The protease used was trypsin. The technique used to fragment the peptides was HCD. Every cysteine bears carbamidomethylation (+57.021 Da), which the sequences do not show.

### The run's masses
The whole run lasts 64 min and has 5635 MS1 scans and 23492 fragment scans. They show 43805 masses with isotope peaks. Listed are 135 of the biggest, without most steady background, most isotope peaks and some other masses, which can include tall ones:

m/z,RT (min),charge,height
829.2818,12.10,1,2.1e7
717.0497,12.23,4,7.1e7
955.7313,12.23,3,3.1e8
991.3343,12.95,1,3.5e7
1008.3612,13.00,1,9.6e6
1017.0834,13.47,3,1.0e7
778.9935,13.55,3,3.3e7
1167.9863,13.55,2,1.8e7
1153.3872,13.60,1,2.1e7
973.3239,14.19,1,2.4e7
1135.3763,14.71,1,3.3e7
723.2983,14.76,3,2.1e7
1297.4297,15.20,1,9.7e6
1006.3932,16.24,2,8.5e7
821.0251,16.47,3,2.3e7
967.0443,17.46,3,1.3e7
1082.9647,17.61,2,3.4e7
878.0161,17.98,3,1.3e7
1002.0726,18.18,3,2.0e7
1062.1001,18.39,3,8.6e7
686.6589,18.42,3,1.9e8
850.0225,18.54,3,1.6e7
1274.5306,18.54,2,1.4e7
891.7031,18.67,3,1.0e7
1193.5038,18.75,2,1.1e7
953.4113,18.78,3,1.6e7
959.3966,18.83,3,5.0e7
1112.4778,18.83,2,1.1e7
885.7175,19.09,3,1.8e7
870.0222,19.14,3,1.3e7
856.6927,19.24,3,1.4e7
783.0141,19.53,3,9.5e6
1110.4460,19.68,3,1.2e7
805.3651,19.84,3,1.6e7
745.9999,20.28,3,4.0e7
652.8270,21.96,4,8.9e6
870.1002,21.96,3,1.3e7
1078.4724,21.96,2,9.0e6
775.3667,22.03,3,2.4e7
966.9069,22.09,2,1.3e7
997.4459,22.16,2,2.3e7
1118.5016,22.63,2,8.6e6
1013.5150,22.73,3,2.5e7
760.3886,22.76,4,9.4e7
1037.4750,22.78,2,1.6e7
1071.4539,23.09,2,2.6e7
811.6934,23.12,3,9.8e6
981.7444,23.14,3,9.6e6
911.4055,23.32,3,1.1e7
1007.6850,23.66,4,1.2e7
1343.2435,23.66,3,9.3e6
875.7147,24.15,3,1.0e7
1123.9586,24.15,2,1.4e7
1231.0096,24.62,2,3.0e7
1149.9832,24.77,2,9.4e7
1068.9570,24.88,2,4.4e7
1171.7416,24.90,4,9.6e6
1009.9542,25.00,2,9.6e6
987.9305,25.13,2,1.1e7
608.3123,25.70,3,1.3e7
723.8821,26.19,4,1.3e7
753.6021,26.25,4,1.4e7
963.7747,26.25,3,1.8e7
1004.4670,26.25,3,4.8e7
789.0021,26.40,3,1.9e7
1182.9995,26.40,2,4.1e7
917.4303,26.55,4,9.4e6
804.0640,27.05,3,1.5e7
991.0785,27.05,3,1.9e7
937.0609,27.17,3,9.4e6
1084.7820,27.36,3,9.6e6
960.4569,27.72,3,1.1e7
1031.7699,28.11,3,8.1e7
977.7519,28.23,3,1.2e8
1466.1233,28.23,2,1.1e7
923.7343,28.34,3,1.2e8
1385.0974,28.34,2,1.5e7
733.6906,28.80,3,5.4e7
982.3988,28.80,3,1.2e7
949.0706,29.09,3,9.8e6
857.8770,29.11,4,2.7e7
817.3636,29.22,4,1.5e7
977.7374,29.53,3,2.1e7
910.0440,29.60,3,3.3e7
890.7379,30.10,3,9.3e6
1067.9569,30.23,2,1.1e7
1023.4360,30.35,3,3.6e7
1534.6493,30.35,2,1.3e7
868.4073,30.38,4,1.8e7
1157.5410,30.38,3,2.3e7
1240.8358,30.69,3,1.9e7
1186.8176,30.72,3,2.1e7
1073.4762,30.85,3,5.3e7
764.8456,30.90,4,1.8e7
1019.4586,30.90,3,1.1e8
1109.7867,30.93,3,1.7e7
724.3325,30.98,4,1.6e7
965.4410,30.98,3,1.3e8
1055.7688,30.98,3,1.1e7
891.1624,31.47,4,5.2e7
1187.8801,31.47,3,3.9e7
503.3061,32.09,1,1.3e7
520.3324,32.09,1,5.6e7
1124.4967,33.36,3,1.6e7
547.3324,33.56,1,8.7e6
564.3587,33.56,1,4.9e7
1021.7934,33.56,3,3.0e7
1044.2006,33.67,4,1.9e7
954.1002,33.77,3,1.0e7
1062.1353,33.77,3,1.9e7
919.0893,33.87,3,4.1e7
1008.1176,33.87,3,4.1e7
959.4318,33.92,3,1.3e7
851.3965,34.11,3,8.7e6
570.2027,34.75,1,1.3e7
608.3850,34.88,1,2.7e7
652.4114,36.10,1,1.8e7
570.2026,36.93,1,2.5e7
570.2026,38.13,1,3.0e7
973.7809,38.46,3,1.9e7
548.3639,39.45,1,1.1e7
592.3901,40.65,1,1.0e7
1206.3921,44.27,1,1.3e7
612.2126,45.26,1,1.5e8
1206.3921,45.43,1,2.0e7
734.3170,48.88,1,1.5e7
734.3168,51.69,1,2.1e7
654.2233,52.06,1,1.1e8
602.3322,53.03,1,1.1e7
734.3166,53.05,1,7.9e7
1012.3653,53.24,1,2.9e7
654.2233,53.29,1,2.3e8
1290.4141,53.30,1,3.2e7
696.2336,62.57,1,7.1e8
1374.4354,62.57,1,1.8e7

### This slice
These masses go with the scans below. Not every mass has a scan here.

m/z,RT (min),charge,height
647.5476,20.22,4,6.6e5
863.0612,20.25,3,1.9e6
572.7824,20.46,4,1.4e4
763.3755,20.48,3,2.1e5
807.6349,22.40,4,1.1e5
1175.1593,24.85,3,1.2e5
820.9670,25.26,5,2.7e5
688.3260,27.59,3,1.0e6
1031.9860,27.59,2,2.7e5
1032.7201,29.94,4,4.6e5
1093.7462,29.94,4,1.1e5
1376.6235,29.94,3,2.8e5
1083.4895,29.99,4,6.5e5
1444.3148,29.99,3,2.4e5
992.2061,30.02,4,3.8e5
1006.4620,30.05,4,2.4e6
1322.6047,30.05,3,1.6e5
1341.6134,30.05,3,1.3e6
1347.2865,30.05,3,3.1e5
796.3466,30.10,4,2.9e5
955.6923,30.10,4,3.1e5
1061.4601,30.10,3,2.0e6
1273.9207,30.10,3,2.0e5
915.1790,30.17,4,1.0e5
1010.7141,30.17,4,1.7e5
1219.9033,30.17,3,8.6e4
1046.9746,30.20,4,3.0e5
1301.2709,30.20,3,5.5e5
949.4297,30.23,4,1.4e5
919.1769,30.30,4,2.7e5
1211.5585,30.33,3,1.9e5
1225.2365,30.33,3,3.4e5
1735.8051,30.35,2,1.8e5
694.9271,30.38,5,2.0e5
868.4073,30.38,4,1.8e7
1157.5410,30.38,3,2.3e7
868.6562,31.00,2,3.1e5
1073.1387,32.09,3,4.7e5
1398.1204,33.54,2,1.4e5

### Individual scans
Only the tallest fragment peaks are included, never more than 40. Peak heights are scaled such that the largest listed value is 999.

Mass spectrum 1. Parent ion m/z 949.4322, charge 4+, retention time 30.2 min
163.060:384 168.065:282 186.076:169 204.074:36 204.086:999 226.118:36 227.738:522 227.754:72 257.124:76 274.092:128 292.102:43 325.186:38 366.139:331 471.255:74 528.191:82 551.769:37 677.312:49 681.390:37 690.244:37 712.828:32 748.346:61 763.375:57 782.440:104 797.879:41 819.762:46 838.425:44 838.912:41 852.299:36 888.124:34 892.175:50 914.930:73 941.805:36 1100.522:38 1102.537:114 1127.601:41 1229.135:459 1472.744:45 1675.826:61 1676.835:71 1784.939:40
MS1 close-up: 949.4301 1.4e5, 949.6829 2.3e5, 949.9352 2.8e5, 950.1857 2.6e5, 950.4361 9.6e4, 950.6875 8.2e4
Best match: ITQQPLTPASQVNLTCQVQK plus an N-glycan near 1541 Da; its composition is open (90%)
Identified fragments: 168.07 ox HexNAc-2H2O; 186.08 ox HexNAc-H2O; 204.09 ox HexNAc; 226.12 QP internal; 257.12 QQ internal; 325.19 b3-H2O; 366.14 ox HexHexNAc; 471.26 b4; 528.19 ox Hex2HexNAc; 681.39 b6; 763.38 y6; 782.44 b7; 819.76 Y1(3+); 1127.60 Y0(2+); 1229.14 Y1(2+); 1472.74 y13

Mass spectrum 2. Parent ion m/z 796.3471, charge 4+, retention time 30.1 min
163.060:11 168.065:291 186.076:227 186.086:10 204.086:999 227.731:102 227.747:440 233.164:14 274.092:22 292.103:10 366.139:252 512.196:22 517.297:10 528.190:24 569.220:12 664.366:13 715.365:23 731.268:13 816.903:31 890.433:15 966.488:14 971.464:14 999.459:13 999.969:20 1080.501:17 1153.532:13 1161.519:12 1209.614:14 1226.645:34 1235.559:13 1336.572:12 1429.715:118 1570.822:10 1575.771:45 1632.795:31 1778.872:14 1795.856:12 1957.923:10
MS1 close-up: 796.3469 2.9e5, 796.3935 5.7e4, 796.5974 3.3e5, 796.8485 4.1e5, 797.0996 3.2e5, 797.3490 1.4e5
Best match: FINSTFLEQK with an N-glycan of about 1956 Da, composition not settled (90%)
Identified fragments: 168.07 ox HexNAc-2H2O; 186.08 ox HexNAc-H2O; 204.09 ox HexNAc; 233.16 a2; 366.14 ox HexHexNAc; 512.20 ox HexHexNAcFuc; 517.30 y4; 528.19 ox Hex2HexNAc; 664.37 y5; 715.37 Y1(2+); 816.90 Y2(2+); 966.49 y8; 1226.65 Y0; 1429.72 Y1; 1575.77 Y1+Fuc; 1632.80 Y2; 1778.87 Y2+Fuc

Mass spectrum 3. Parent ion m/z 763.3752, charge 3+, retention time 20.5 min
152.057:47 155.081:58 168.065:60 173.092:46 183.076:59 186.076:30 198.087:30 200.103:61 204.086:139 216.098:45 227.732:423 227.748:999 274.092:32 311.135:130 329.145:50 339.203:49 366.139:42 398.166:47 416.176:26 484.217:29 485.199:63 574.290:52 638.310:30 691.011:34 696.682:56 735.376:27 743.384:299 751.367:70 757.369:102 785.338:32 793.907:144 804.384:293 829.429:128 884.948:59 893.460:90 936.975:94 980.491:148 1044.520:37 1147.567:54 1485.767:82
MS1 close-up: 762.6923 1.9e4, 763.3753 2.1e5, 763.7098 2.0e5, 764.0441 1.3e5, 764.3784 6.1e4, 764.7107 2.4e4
Best match: EAQSSQATPLQTNKPGSSEATR (90%)
Identified fragments: 155.08 PG internal; 173.09 a2; 183.08 b2-H2O; 198.09 QS-H2O internal; 200.10 AQ internal; 216.10 QS internal; 311.14 b3-H2O; 329.15 b3; 339.20 PLQ internal; 398.17 b4-H2O; 416.18 b4; 485.20 b5-H2O; 574.29 y11(2+); 638.31 y12(2+); 696.68 y20(3+); 743.38 y14(2+); 757.37 p-H2O(3+); 785.34 b8-H2O; 793.91 y15(2+); 804.38 y8; 829.43 y16(2+); 884.95 y17-NH3(2+); 893.46 y17(2+); 936.98 y18(2+); 980.49 y19(2+); 1044.52 y20(2+); 1147.57 y11; 1485.77 y14

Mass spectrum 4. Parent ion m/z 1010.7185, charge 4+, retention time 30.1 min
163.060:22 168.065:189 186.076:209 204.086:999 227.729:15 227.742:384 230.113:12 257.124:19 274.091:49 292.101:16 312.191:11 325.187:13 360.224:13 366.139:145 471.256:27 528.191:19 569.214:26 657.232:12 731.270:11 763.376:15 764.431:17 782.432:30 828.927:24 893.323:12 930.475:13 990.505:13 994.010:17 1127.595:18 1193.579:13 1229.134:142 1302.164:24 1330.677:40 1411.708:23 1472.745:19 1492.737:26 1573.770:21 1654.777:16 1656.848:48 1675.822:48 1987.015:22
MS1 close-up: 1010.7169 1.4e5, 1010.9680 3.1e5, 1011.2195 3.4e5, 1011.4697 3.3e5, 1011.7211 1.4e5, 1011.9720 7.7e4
Best match: ITQQPLTPASQVNLTCQVQK carrying about 1785 Da of N-glycan of unsettled composition, taking the precursor as the M+1 isotope peak (90%)
Identified fragments: 168.07 ox HexNAc-2H2O; 186.08 ox HexNAc-H2O; 204.09 ox HexNAc; 230.11 TQ internal; 257.12 QQ internal; 312.19 PLT internal; 325.19 b3-H2O; 366.14 ox HexHexNAc; 471.26 b4; 528.19 ox Hex2HexNAc; 763.38 y6; 764.43 b7-H2O; 782.43 b7; 990.51 y8; 1127.60 Y0(2+); 1229.13 Y1(2+); 1330.68 Y2(2+); 1411.71 Y3(2+); 1472.75 y13; 1492.74 Y4(2+); 1573.77 y14

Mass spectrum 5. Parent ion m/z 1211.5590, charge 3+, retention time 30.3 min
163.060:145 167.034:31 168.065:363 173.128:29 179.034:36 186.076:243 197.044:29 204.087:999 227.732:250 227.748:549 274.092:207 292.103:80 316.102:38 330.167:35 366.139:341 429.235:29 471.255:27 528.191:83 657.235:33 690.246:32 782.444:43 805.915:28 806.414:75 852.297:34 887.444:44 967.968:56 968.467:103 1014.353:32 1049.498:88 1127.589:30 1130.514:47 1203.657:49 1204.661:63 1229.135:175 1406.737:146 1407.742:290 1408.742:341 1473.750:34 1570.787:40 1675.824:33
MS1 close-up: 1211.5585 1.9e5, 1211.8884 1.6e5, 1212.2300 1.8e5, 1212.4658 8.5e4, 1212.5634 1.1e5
Best match: unidentified

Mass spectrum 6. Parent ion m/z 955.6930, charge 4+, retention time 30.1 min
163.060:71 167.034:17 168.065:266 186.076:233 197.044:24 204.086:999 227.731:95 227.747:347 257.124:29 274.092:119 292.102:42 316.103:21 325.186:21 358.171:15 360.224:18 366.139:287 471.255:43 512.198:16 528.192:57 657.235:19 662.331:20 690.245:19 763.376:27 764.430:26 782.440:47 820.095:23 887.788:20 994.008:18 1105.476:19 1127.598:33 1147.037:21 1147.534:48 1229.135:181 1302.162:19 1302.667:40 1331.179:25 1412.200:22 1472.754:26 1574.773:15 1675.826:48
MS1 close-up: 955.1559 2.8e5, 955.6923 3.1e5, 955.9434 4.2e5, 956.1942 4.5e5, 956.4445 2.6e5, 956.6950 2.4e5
Best match: ITQQPLTPASQVNLTCQVQK with an N-glycan of about 1566 Da, composition not settled (90%)
Identified fragments: 168.07 ox HexNAc-2H2O; 186.08 ox HexNAc-H2O; 204.09 ox HexNAc; 257.12 QQ internal; 325.19 b3-H2O; 358.17 TQQ internal; 366.14 ox HexHexNAc; 471.26 b4; 512.20 ox HexHexNAcFuc; 528.19 ox Hex2HexNAc; 662.33 y5; 763.38 y6; 764.43 b7-H2O; 782.44 b7; 1127.60 Y0(2+); 1229.14 Y1(2+); 1302.16 Y1+Fuc(2+); 1302.67 Y1+Fuc(2+) isotope; 1472.75 y13

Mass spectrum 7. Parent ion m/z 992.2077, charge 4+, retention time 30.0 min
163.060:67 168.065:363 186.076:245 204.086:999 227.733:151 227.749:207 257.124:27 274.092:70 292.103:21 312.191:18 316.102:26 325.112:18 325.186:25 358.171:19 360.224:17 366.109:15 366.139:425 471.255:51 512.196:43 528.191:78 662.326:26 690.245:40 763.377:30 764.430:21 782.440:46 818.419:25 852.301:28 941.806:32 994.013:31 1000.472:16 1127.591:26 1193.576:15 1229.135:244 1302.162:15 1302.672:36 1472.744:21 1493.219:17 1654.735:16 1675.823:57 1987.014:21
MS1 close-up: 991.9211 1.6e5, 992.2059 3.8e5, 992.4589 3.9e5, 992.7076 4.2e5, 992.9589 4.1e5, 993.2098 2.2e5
Best match: ITQQPLTPASQVNLTCQVQK carrying about 1712 Da of N-glycan of unsettled composition (90%)
Identified fragments: 168.07 ox HexNAc-2H2O; 186.08 ox HexNAc-H2O; 204.09 ox HexNAc; 257.12 QQ internal; 312.19 PLT internal; 325.19 b3-H2O; 358.17 TQQ internal; 366.14 ox HexHexNAc; 471.26 b4; 512.20 ox HexHexNAcFuc; 528.19 ox Hex2HexNAc; 662.33 y5; 763.38 y6; 764.43 b7-H2O; 782.44 b7; 1127.59 Y0(2+); 1229.14 Y1(2+); 1302.16 Y1+Fuc(2+); 1302.67 Y1+Fuc(2+) isotope; 1472.74 y13

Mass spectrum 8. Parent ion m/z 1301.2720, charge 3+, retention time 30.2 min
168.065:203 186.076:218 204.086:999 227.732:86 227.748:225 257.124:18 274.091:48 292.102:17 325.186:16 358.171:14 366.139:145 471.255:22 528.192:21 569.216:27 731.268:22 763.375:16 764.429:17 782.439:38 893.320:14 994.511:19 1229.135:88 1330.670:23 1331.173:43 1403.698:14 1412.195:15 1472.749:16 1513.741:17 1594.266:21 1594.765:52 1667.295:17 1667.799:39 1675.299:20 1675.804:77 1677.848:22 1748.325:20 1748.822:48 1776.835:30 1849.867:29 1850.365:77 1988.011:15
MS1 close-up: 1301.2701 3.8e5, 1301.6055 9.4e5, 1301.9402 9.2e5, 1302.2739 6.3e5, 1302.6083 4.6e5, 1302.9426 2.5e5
Best match: no confident match

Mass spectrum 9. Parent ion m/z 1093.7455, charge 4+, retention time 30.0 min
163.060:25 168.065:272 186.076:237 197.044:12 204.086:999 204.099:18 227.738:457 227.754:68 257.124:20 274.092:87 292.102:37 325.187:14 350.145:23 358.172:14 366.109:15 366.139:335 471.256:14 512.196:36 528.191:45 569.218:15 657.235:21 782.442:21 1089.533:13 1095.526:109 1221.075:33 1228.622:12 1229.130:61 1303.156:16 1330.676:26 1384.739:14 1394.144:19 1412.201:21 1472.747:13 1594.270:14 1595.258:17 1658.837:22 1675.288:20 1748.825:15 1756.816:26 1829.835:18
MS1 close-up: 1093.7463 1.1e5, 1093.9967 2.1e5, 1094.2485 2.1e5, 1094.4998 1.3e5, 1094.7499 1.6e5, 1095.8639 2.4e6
Best match: unidentified

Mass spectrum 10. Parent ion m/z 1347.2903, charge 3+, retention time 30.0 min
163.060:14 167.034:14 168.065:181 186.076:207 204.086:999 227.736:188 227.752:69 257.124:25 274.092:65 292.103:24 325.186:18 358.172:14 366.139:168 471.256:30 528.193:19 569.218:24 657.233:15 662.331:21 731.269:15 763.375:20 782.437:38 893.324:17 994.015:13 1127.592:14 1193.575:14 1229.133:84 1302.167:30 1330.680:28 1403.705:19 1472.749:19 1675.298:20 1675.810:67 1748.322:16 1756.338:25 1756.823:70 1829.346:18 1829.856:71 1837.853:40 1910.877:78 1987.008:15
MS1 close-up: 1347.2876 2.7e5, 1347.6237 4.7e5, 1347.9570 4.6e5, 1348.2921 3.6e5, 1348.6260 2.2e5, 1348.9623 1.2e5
Best match: ITQQPLTPASQVNLTCQVQK plus an N-glycan near 1785 Da; its composition is open, taking the precursor as the M+1 isotope peak (90%)
Identified fragments: 168.07 ox HexNAc-2H2O; 186.08 ox HexNAc-H2O; 204.09 ox HexNAc; 257.12 QQ internal; 325.19 b3-H2O; 358.17 TQQ internal; 366.14 ox HexHexNAc; 471.26 b4; 528.19 ox Hex2HexNAc; 662.33 y5; 763.38 y6; 782.44 b7; 1127.59 Y0(2+); 1229.13 Y1(2+); 1330.68 Y2(2+); 1472.75 y13

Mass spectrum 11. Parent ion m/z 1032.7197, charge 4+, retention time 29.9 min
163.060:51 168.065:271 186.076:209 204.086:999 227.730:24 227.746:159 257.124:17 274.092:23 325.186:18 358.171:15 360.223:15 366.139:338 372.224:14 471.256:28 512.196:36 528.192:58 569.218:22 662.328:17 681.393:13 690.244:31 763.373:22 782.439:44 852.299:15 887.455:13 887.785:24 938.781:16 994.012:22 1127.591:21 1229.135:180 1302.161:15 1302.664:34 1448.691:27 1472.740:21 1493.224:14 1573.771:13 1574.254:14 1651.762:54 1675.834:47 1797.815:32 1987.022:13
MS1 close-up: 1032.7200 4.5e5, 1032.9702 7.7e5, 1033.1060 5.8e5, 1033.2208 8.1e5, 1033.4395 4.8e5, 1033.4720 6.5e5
Best match: ITQQPLTPASQVNLTCQVQK with an N-glycan of about 1874 Da, composition not settled (90%)
Identified fragments: 168.07 ox HexNAc-2H2O; 186.08 ox HexNAc-H2O; 204.09 ox HexNAc; 257.12 QQ internal; 325.19 b3-H2O; 358.17 TQQ internal; 366.14 ox HexHexNAc; 471.26 b4; 512.20 ox HexHexNAcFuc; 528.19 ox Hex2HexNAc; 662.33 y5; 681.39 b6; 763.37 y6; 782.44 b7; 887.46 Y2(3+); 887.79 Y2(3+) isotope; 1127.59 Y0(2+); 1229.14 Y1(2+); 1302.16 Y1+Fuc(2+); 1302.66 Y1+Fuc(2+) isotope; 1472.74 y13

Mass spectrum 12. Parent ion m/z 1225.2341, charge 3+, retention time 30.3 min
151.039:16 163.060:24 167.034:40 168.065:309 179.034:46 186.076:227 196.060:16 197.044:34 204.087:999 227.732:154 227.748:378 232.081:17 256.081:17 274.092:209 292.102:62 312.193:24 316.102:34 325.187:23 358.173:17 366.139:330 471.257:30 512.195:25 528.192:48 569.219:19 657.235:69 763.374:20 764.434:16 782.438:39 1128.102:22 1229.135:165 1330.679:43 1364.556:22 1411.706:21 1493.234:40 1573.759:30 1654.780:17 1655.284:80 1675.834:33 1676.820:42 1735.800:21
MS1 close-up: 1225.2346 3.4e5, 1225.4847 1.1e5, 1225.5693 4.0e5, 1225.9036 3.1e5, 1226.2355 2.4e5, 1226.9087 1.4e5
Best match: no reliable match

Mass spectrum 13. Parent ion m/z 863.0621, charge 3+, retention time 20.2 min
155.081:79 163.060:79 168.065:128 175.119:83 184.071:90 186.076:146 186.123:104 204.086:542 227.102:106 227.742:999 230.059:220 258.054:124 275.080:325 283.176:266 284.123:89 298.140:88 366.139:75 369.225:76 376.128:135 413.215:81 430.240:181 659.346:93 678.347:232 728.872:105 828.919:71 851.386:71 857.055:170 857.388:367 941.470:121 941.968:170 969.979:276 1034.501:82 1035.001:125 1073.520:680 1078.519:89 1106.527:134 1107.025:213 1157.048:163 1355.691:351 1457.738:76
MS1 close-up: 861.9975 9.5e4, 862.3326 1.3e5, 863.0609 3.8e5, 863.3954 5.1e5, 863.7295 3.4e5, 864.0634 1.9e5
Best match: CNTGSEGPEAQTPGKPSTETQPGTR (90%)
Identified fragments: 155.08 GP internal; 175.12 y1; 186.12 GK internal; 227.10 PE internal; 258.05 b2-NH3; 275.08 b2; 283.18 PGK internal; 284.12 EGP internal; 298.14 PEA internal; 376.13 b3; 413.22 y4-NH3; 430.24 y4; 659.35 y6; 678.35 y13(2+); 728.87 y14(2+); 857.06 p-H2O(3+); 857.39 p-NH3(3+); 941.47 y18(2+); 941.97 y18(2+) isotope; 969.98 y19(2+); 1034.50 y20(2+); 1035.00 y20(2+) isotope; 1073.52 y10; 1106.53 y22(2+); 1107.03 y22(2+) isotope; 1157.05 y23(2+); 1355.69 y13

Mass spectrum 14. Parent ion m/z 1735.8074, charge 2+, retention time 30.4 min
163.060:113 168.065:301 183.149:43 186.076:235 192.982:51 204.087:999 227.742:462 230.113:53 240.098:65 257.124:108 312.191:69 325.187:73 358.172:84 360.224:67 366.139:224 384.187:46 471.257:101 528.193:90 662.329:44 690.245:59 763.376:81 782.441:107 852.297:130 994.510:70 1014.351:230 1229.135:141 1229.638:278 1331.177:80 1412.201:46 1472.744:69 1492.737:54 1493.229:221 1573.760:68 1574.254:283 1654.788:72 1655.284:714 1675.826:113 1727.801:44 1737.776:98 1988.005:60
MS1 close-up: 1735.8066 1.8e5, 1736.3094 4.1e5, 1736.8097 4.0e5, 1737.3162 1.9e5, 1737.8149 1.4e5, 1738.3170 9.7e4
Best match: ITQQPLTPASQVNLTCQVQK with an N-glycan of about 1216 Da, composition not settled (90%)
Identified fragments: 168.07 ox HexNAc-2H2O; 186.08 ox HexNAc-H2O; 204.09 ox HexNAc; 230.11 TQ internal; 257.12 QQ internal; 312.19 PLT internal; 325.19 b3-H2O; 358.17 TQQ internal; 366.14 ox HexHexNAc; 384.19 PASQ internal; 471.26 b4; 528.19 ox Hex2HexNAc; 662.33 y5; 763.38 y6; 782.44 b7; 1229.14 Y1(2+); 1229.64 Y1(2+) isotope; 1472.74 y13; 1492.74 Y4(2+); 1573.76 Y5(2+)

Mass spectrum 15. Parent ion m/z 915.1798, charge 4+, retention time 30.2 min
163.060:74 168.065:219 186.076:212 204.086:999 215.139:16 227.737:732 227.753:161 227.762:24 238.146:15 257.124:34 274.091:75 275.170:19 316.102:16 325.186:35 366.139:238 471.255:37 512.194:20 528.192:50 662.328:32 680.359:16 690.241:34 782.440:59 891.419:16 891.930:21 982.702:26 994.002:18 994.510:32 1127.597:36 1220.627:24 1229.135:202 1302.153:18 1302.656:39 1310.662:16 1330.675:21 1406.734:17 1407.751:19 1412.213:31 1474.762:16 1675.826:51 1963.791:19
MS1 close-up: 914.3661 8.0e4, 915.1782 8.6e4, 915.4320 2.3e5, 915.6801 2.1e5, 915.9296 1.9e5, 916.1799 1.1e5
Best match: ITQQPLTPASQVN[+1403.5073]LTCQVQK (90%)
Identified fragments: 168.07 ox HexNAc-2H2O; 186.08 ox HexNAc-H2O; 204.09 ox HexNAc; 215.14 b2; 257.12 QQ internal; 275.17 y2; 325.19 b3-H2O; 366.14 ox HexHexNAc; 471.26 b4; 512.19 ox HexHexNAcFuc; 528.19 ox Hex2HexNAc; 662.33 y5; 782.44 b7; 1127.60 Y0(2+); 1229.14 Y1(2+); 1302.15 Y1+Fuc(2+); 1302.66 Y1+Fuc(2+) isotope; 1330.68 Y2(2+)

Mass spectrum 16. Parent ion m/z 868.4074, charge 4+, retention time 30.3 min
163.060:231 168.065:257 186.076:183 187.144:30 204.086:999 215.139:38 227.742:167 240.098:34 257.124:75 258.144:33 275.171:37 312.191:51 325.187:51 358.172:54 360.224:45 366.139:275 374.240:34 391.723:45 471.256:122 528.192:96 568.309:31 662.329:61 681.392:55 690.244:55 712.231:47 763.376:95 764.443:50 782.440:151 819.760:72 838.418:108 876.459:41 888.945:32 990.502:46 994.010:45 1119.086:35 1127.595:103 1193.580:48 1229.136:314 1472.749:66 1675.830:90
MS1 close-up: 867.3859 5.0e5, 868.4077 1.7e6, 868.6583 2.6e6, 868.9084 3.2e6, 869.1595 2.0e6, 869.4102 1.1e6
Best match: ITQQPLTPASQVN[+1216.4229]LTCQVQK (90%)
Identified fragments: 168.07 ox HexNAc-2H2O; 186.08 ox HexNAc-H2O; 187.14 a2; 204.09 ox HexNAc; 215.14 b2; 257.12 QQ internal; 258.14 y2-NH3; 275.17 y2; 312.19 PLT internal; 325.19 b3-H2O; 358.17 TQQ internal; 366.14 ox HexHexNAc; 374.24 y3; 471.26 b4; 528.19 ox Hex2HexNAc; 568.31 b5; 662.33 y5; 681.39 b6; 763.38 y6; 782.44 b7; 819.76 Y1(3+); 876.46 y7; 990.50 y8; 1127.60 Y0(2+); 1229.14 Y1(2+); 1472.75 y13

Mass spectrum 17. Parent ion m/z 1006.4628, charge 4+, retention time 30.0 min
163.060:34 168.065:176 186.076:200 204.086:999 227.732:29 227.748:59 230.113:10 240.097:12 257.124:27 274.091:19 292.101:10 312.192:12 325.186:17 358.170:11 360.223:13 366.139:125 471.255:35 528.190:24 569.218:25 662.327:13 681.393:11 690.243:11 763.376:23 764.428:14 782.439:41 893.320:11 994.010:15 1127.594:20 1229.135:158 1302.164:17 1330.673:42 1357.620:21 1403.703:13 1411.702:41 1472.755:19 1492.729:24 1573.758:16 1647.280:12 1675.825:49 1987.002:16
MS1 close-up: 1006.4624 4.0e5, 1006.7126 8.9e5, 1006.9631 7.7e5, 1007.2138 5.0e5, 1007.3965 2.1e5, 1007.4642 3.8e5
Best match: ITQQPLTPASQVNLTCQVQK, glycosylated (about 1769 Da of glycan, composition uncertain) (90%)
Identified fragments: 168.07 ox HexNAc-2H2O; 186.08 ox HexNAc-H2O; 204.09 ox HexNAc; 230.11 TQ internal; 257.12 QQ internal; 312.19 PLT internal; 325.19 b3-H2O; 358.17 TQQ internal; 366.14 ox HexHexNAc; 471.26 b4; 528.19 ox Hex2HexNAc; 662.33 y5; 681.39 b6; 763.38 y6; 764.43 b7-H2O; 782.44 b7; 1127.59 Y0(2+); 1229.14 Y1(2+); 1302.16 Y1+Fuc(2+); 1330.67 Y2(2+); 1403.70 Y2+Fuc(2+); 1411.70 Y3(2+); 1472.76 y13; 1492.73 Y4(2+); 1573.76 Y5(2+)

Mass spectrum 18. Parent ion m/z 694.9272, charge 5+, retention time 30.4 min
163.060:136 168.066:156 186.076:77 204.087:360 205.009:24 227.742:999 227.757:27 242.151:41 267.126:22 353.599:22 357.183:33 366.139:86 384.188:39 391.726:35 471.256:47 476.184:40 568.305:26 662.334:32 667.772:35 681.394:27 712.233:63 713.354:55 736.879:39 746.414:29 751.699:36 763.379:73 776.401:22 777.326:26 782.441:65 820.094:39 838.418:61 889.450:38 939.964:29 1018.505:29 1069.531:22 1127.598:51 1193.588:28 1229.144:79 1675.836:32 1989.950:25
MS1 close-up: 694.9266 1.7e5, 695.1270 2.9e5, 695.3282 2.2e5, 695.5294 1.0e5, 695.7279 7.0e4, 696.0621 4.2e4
Best match: ITQQPLTPASQVN[+1216.4229]LTCQVQK (90%)
Identified fragments: 168.07 ox HexNAc-2H2O; 186.08 ox HexNAc-H2O; 204.09 ox HexNAc; 366.14 ox HexHexNAc; 384.19 PASQ internal; 471.26 b4; 568.31 b5; 662.33 y5; 681.39 b6; 736.88 y13(2+); 763.38 y6; 782.44 b7; 1127.60 Y0(2+); 1229.14 Y1(2+)

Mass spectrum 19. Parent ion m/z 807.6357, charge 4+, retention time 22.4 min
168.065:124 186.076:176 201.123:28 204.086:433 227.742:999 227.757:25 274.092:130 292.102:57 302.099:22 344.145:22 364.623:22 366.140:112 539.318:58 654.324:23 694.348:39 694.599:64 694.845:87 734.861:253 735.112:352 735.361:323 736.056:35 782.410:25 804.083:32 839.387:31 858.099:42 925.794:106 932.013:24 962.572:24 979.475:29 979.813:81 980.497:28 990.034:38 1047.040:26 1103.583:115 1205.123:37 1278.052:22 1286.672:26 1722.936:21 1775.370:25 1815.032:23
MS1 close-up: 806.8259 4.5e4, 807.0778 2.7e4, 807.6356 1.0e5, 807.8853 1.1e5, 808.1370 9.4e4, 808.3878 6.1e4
Best match: no confident match

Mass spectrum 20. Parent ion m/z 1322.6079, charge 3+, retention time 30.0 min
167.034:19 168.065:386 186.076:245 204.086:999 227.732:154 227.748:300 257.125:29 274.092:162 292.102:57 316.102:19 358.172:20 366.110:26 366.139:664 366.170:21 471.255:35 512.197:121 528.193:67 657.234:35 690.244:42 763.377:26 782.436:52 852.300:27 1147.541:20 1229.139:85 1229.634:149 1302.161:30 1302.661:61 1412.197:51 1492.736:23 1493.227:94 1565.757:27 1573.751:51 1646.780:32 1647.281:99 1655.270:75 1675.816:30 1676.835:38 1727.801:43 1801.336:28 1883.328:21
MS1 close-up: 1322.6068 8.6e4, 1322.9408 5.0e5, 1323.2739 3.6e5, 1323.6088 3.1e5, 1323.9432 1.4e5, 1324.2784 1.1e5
Best match: unassigned

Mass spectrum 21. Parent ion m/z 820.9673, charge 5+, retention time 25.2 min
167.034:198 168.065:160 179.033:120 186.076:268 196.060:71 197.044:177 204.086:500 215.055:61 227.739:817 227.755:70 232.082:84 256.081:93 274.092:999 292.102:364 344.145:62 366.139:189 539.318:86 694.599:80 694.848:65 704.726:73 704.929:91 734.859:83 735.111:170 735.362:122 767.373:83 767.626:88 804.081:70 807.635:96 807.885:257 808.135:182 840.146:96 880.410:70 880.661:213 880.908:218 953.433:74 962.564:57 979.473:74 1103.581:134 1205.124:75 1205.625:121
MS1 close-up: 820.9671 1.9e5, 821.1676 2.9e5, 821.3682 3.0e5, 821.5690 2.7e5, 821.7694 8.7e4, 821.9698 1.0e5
Best match: unknown

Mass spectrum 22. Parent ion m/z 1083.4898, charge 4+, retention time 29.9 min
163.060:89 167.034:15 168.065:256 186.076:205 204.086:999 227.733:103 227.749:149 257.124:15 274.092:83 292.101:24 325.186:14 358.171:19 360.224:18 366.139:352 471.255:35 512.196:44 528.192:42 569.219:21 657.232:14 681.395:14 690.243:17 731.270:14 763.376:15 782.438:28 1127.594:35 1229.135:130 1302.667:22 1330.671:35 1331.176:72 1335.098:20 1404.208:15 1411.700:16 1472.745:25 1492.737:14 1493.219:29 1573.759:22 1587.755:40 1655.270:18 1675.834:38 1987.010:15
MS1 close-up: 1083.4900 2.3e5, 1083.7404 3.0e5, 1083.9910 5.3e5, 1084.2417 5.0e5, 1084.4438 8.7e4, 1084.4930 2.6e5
Best match: ITQQPLTPASQVNLTCQVQK carrying about 2077 Da of N-glycan of unsettled composition (90%)
Identified fragments: 168.07 ox HexNAc-2H2O; 186.08 ox HexNAc-H2O; 204.09 ox HexNAc; 257.12 QQ internal; 325.19 b3-H2O; 358.17 TQQ internal; 366.14 ox HexHexNAc; 471.26 b4; 512.20 ox HexHexNAcFuc; 528.19 ox Hex2HexNAc; 681.40 b6; 763.38 y6; 782.44 b7; 1127.59 Y0(2+); 1229.14 Y1(2+); 1330.67 Y2(2+); 1331.18 Y2(2+) isotope; 1411.70 Y3(2+); 1472.75 y13; 1492.74 Y4(2+); 1573.76 Y5(2+)

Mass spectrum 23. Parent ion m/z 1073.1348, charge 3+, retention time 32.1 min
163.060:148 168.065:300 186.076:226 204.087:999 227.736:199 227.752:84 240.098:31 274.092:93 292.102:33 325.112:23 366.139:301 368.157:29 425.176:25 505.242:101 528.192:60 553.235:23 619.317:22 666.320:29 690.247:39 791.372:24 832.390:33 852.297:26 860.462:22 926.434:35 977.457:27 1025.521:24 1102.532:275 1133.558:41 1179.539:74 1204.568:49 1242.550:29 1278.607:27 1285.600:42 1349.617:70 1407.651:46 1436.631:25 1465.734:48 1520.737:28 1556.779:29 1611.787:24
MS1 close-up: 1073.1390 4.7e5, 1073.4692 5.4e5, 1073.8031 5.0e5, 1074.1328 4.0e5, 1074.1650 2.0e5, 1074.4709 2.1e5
Best match: unknown

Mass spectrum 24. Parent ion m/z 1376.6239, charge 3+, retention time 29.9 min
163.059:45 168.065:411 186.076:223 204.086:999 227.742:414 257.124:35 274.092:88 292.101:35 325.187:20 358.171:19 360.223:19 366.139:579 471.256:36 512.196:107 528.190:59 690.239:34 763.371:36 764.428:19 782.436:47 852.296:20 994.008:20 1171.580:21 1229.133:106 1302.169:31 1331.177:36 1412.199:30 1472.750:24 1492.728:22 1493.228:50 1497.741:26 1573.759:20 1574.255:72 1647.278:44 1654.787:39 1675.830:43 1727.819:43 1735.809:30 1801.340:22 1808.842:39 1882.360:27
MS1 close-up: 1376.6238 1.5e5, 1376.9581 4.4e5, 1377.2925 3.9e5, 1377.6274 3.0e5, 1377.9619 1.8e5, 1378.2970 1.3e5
Best match: no peptide assigned

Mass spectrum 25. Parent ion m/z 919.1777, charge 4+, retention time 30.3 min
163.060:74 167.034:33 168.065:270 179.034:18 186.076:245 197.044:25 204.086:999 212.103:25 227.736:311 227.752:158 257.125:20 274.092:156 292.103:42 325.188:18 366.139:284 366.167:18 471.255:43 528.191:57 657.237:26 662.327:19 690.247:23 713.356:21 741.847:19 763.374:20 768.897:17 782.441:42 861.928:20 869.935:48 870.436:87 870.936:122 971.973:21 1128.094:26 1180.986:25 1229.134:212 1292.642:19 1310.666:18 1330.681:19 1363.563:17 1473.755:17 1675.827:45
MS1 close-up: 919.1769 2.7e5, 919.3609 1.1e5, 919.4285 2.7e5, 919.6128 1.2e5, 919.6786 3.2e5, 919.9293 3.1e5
Best match: ITQQPLTPASQVNLTCQVQK plus an N-glycan near 1420 Da; its composition is open (90%)
Identified fragments: 168.07 ox HexNAc-2H2O; 186.08 ox HexNAc-H2O; 204.09 ox HexNAc; 257.13 QQ internal; 325.19 b3-H2O; 366.14 ox HexHexNAc; 471.26 b4; 528.19 ox Hex2HexNAc; 662.33 y5; 763.37 y6; 782.44 b7; 1229.13 Y1(2+); 1330.68 Y2(2+)

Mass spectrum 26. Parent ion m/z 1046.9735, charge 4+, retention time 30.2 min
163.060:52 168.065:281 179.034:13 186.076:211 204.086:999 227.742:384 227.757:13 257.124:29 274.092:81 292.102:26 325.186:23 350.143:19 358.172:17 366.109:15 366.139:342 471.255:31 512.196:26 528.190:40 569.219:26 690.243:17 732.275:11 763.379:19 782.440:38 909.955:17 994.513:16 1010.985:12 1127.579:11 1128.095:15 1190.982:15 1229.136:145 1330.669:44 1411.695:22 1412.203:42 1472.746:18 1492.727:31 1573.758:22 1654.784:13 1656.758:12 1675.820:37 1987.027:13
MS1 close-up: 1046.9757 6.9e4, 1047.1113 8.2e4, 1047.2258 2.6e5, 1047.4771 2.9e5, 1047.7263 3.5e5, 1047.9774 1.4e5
Best match: unknown

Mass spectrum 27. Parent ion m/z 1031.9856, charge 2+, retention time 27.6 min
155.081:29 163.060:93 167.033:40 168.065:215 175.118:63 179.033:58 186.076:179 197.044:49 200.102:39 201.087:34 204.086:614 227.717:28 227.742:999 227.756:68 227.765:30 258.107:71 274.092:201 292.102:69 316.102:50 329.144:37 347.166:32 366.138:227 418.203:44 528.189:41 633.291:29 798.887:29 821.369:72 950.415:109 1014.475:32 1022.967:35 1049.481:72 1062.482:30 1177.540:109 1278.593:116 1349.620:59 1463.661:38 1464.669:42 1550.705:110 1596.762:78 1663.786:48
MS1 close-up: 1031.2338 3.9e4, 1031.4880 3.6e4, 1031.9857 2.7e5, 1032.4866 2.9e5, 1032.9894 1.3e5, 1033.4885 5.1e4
Best match: AEGAALSNATGAVESTSQAGDR (99%)
Identified fragments: 175.12 y1; 200.10 GAA internal; 201.09 b2; 258.11 b3; 329.14 b4; 347.17 y3; 418.20 y4; 633.29 y6; 821.37 y8; 950.42 y9; 1014.48 b12; 1022.97 p-H2O(2+); 1049.48 y10; 1177.54 y12; 1278.59 y13; 1349.62 y14; 1463.66 y15; 1464.67 y15 isotope; 1550.71 y16; 1663.79 y17

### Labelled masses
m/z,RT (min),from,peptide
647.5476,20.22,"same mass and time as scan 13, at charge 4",CNTGSEGPEAQTPGKPSTETQPGTR
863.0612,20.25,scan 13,CNTGSEGPEAQTPGKPSTETQPGTR
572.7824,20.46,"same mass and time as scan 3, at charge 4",EAQSSQATPLQTNKPGSSEATR
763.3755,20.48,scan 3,EAQSSQATPLQTNKPGSSEATR
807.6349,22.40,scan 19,no label
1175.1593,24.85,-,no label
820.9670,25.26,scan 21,no label
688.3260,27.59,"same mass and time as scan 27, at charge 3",AEGAALSNATGAVESTSQAGDR
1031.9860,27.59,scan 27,AEGAALSNATGAVESTSQAGDR
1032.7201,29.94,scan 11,"ITQQPLTPASQVNLTCQVQK with an N-glycan of about 1874 Da, composition not settled"
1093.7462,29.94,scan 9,no label
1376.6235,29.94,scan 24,no label
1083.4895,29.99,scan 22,ITQQPLTPASQVNLTCQVQK carrying about 2077 Da of N-glycan of unsettled composition
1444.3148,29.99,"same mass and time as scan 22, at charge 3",ITQQPLTPASQVNLTCQVQK carrying about 2077 Da of N-glycan of unsettled composition
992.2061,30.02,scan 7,ITQQPLTPASQVNLTCQVQK plus an N-glycan near 1712 Da; its composition is open
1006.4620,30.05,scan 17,ITQQPLTPASQVNLTCQVQK plus an N-glycan near 1769 Da; its composition is open
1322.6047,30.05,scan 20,no label
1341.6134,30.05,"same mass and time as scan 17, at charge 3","ITQQPLTPASQVNLTCQVQK with an N-glycan of about 1769 Da, composition not settled"
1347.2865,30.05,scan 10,"ITQQPLTPASQVNLTCQVQK plus an N-glycan near 1785 Da; its composition is open, taking the precursor as the M+1 isotope peak"
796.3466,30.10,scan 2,FINSTFLEQK plus an N-glycan near 1956 Da; its composition is open
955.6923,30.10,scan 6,ITQQPLTPASQVNLTCQVQK plus an N-glycan near 1566 Da; its composition is open
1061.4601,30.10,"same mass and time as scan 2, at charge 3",FINSTFLEQK carrying about 1956 Da of N-glycan of unsettled composition
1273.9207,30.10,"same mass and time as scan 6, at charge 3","ITQQPLTPASQVNLTCQVQK with an N-glycan of about 1566 Da, composition not settled"
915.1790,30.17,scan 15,ITQQPLTPASQVN[+1403.5073]LTCQVQK
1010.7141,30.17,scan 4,"ITQQPLTPASQVNLTCQVQK, glycosylated (about 1785 Da of glycan, composition uncertain), taking the precursor as the M+1 isotope peak"
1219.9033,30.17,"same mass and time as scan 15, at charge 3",ITQQPLTPASQVN[+1403.5073]LTCQVQK
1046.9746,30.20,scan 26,no label
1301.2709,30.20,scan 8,no label
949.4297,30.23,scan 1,"ITQQPLTPASQVNLTCQVQK, glycosylated (about 1541 Da of glycan, composition uncertain)"
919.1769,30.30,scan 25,"ITQQPLTPASQVNLTCQVQK, glycosylated (about 1420 Da of glycan, composition uncertain)"
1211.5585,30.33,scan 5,no label
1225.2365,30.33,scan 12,no label
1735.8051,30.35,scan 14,"ITQQPLTPASQVNLTCQVQK with an N-glycan of about 1216 Da, composition not settled"
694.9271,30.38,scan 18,ITQQPLTPASQVN[+1216.4229]LTCQVQK
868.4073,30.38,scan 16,ITQQPLTPASQVN[+1216.4229]LTCQVQK
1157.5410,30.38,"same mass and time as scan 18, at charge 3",ITQQPLTPASQVN[+1216.4229]LTCQVQK
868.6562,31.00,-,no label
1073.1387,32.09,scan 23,no label
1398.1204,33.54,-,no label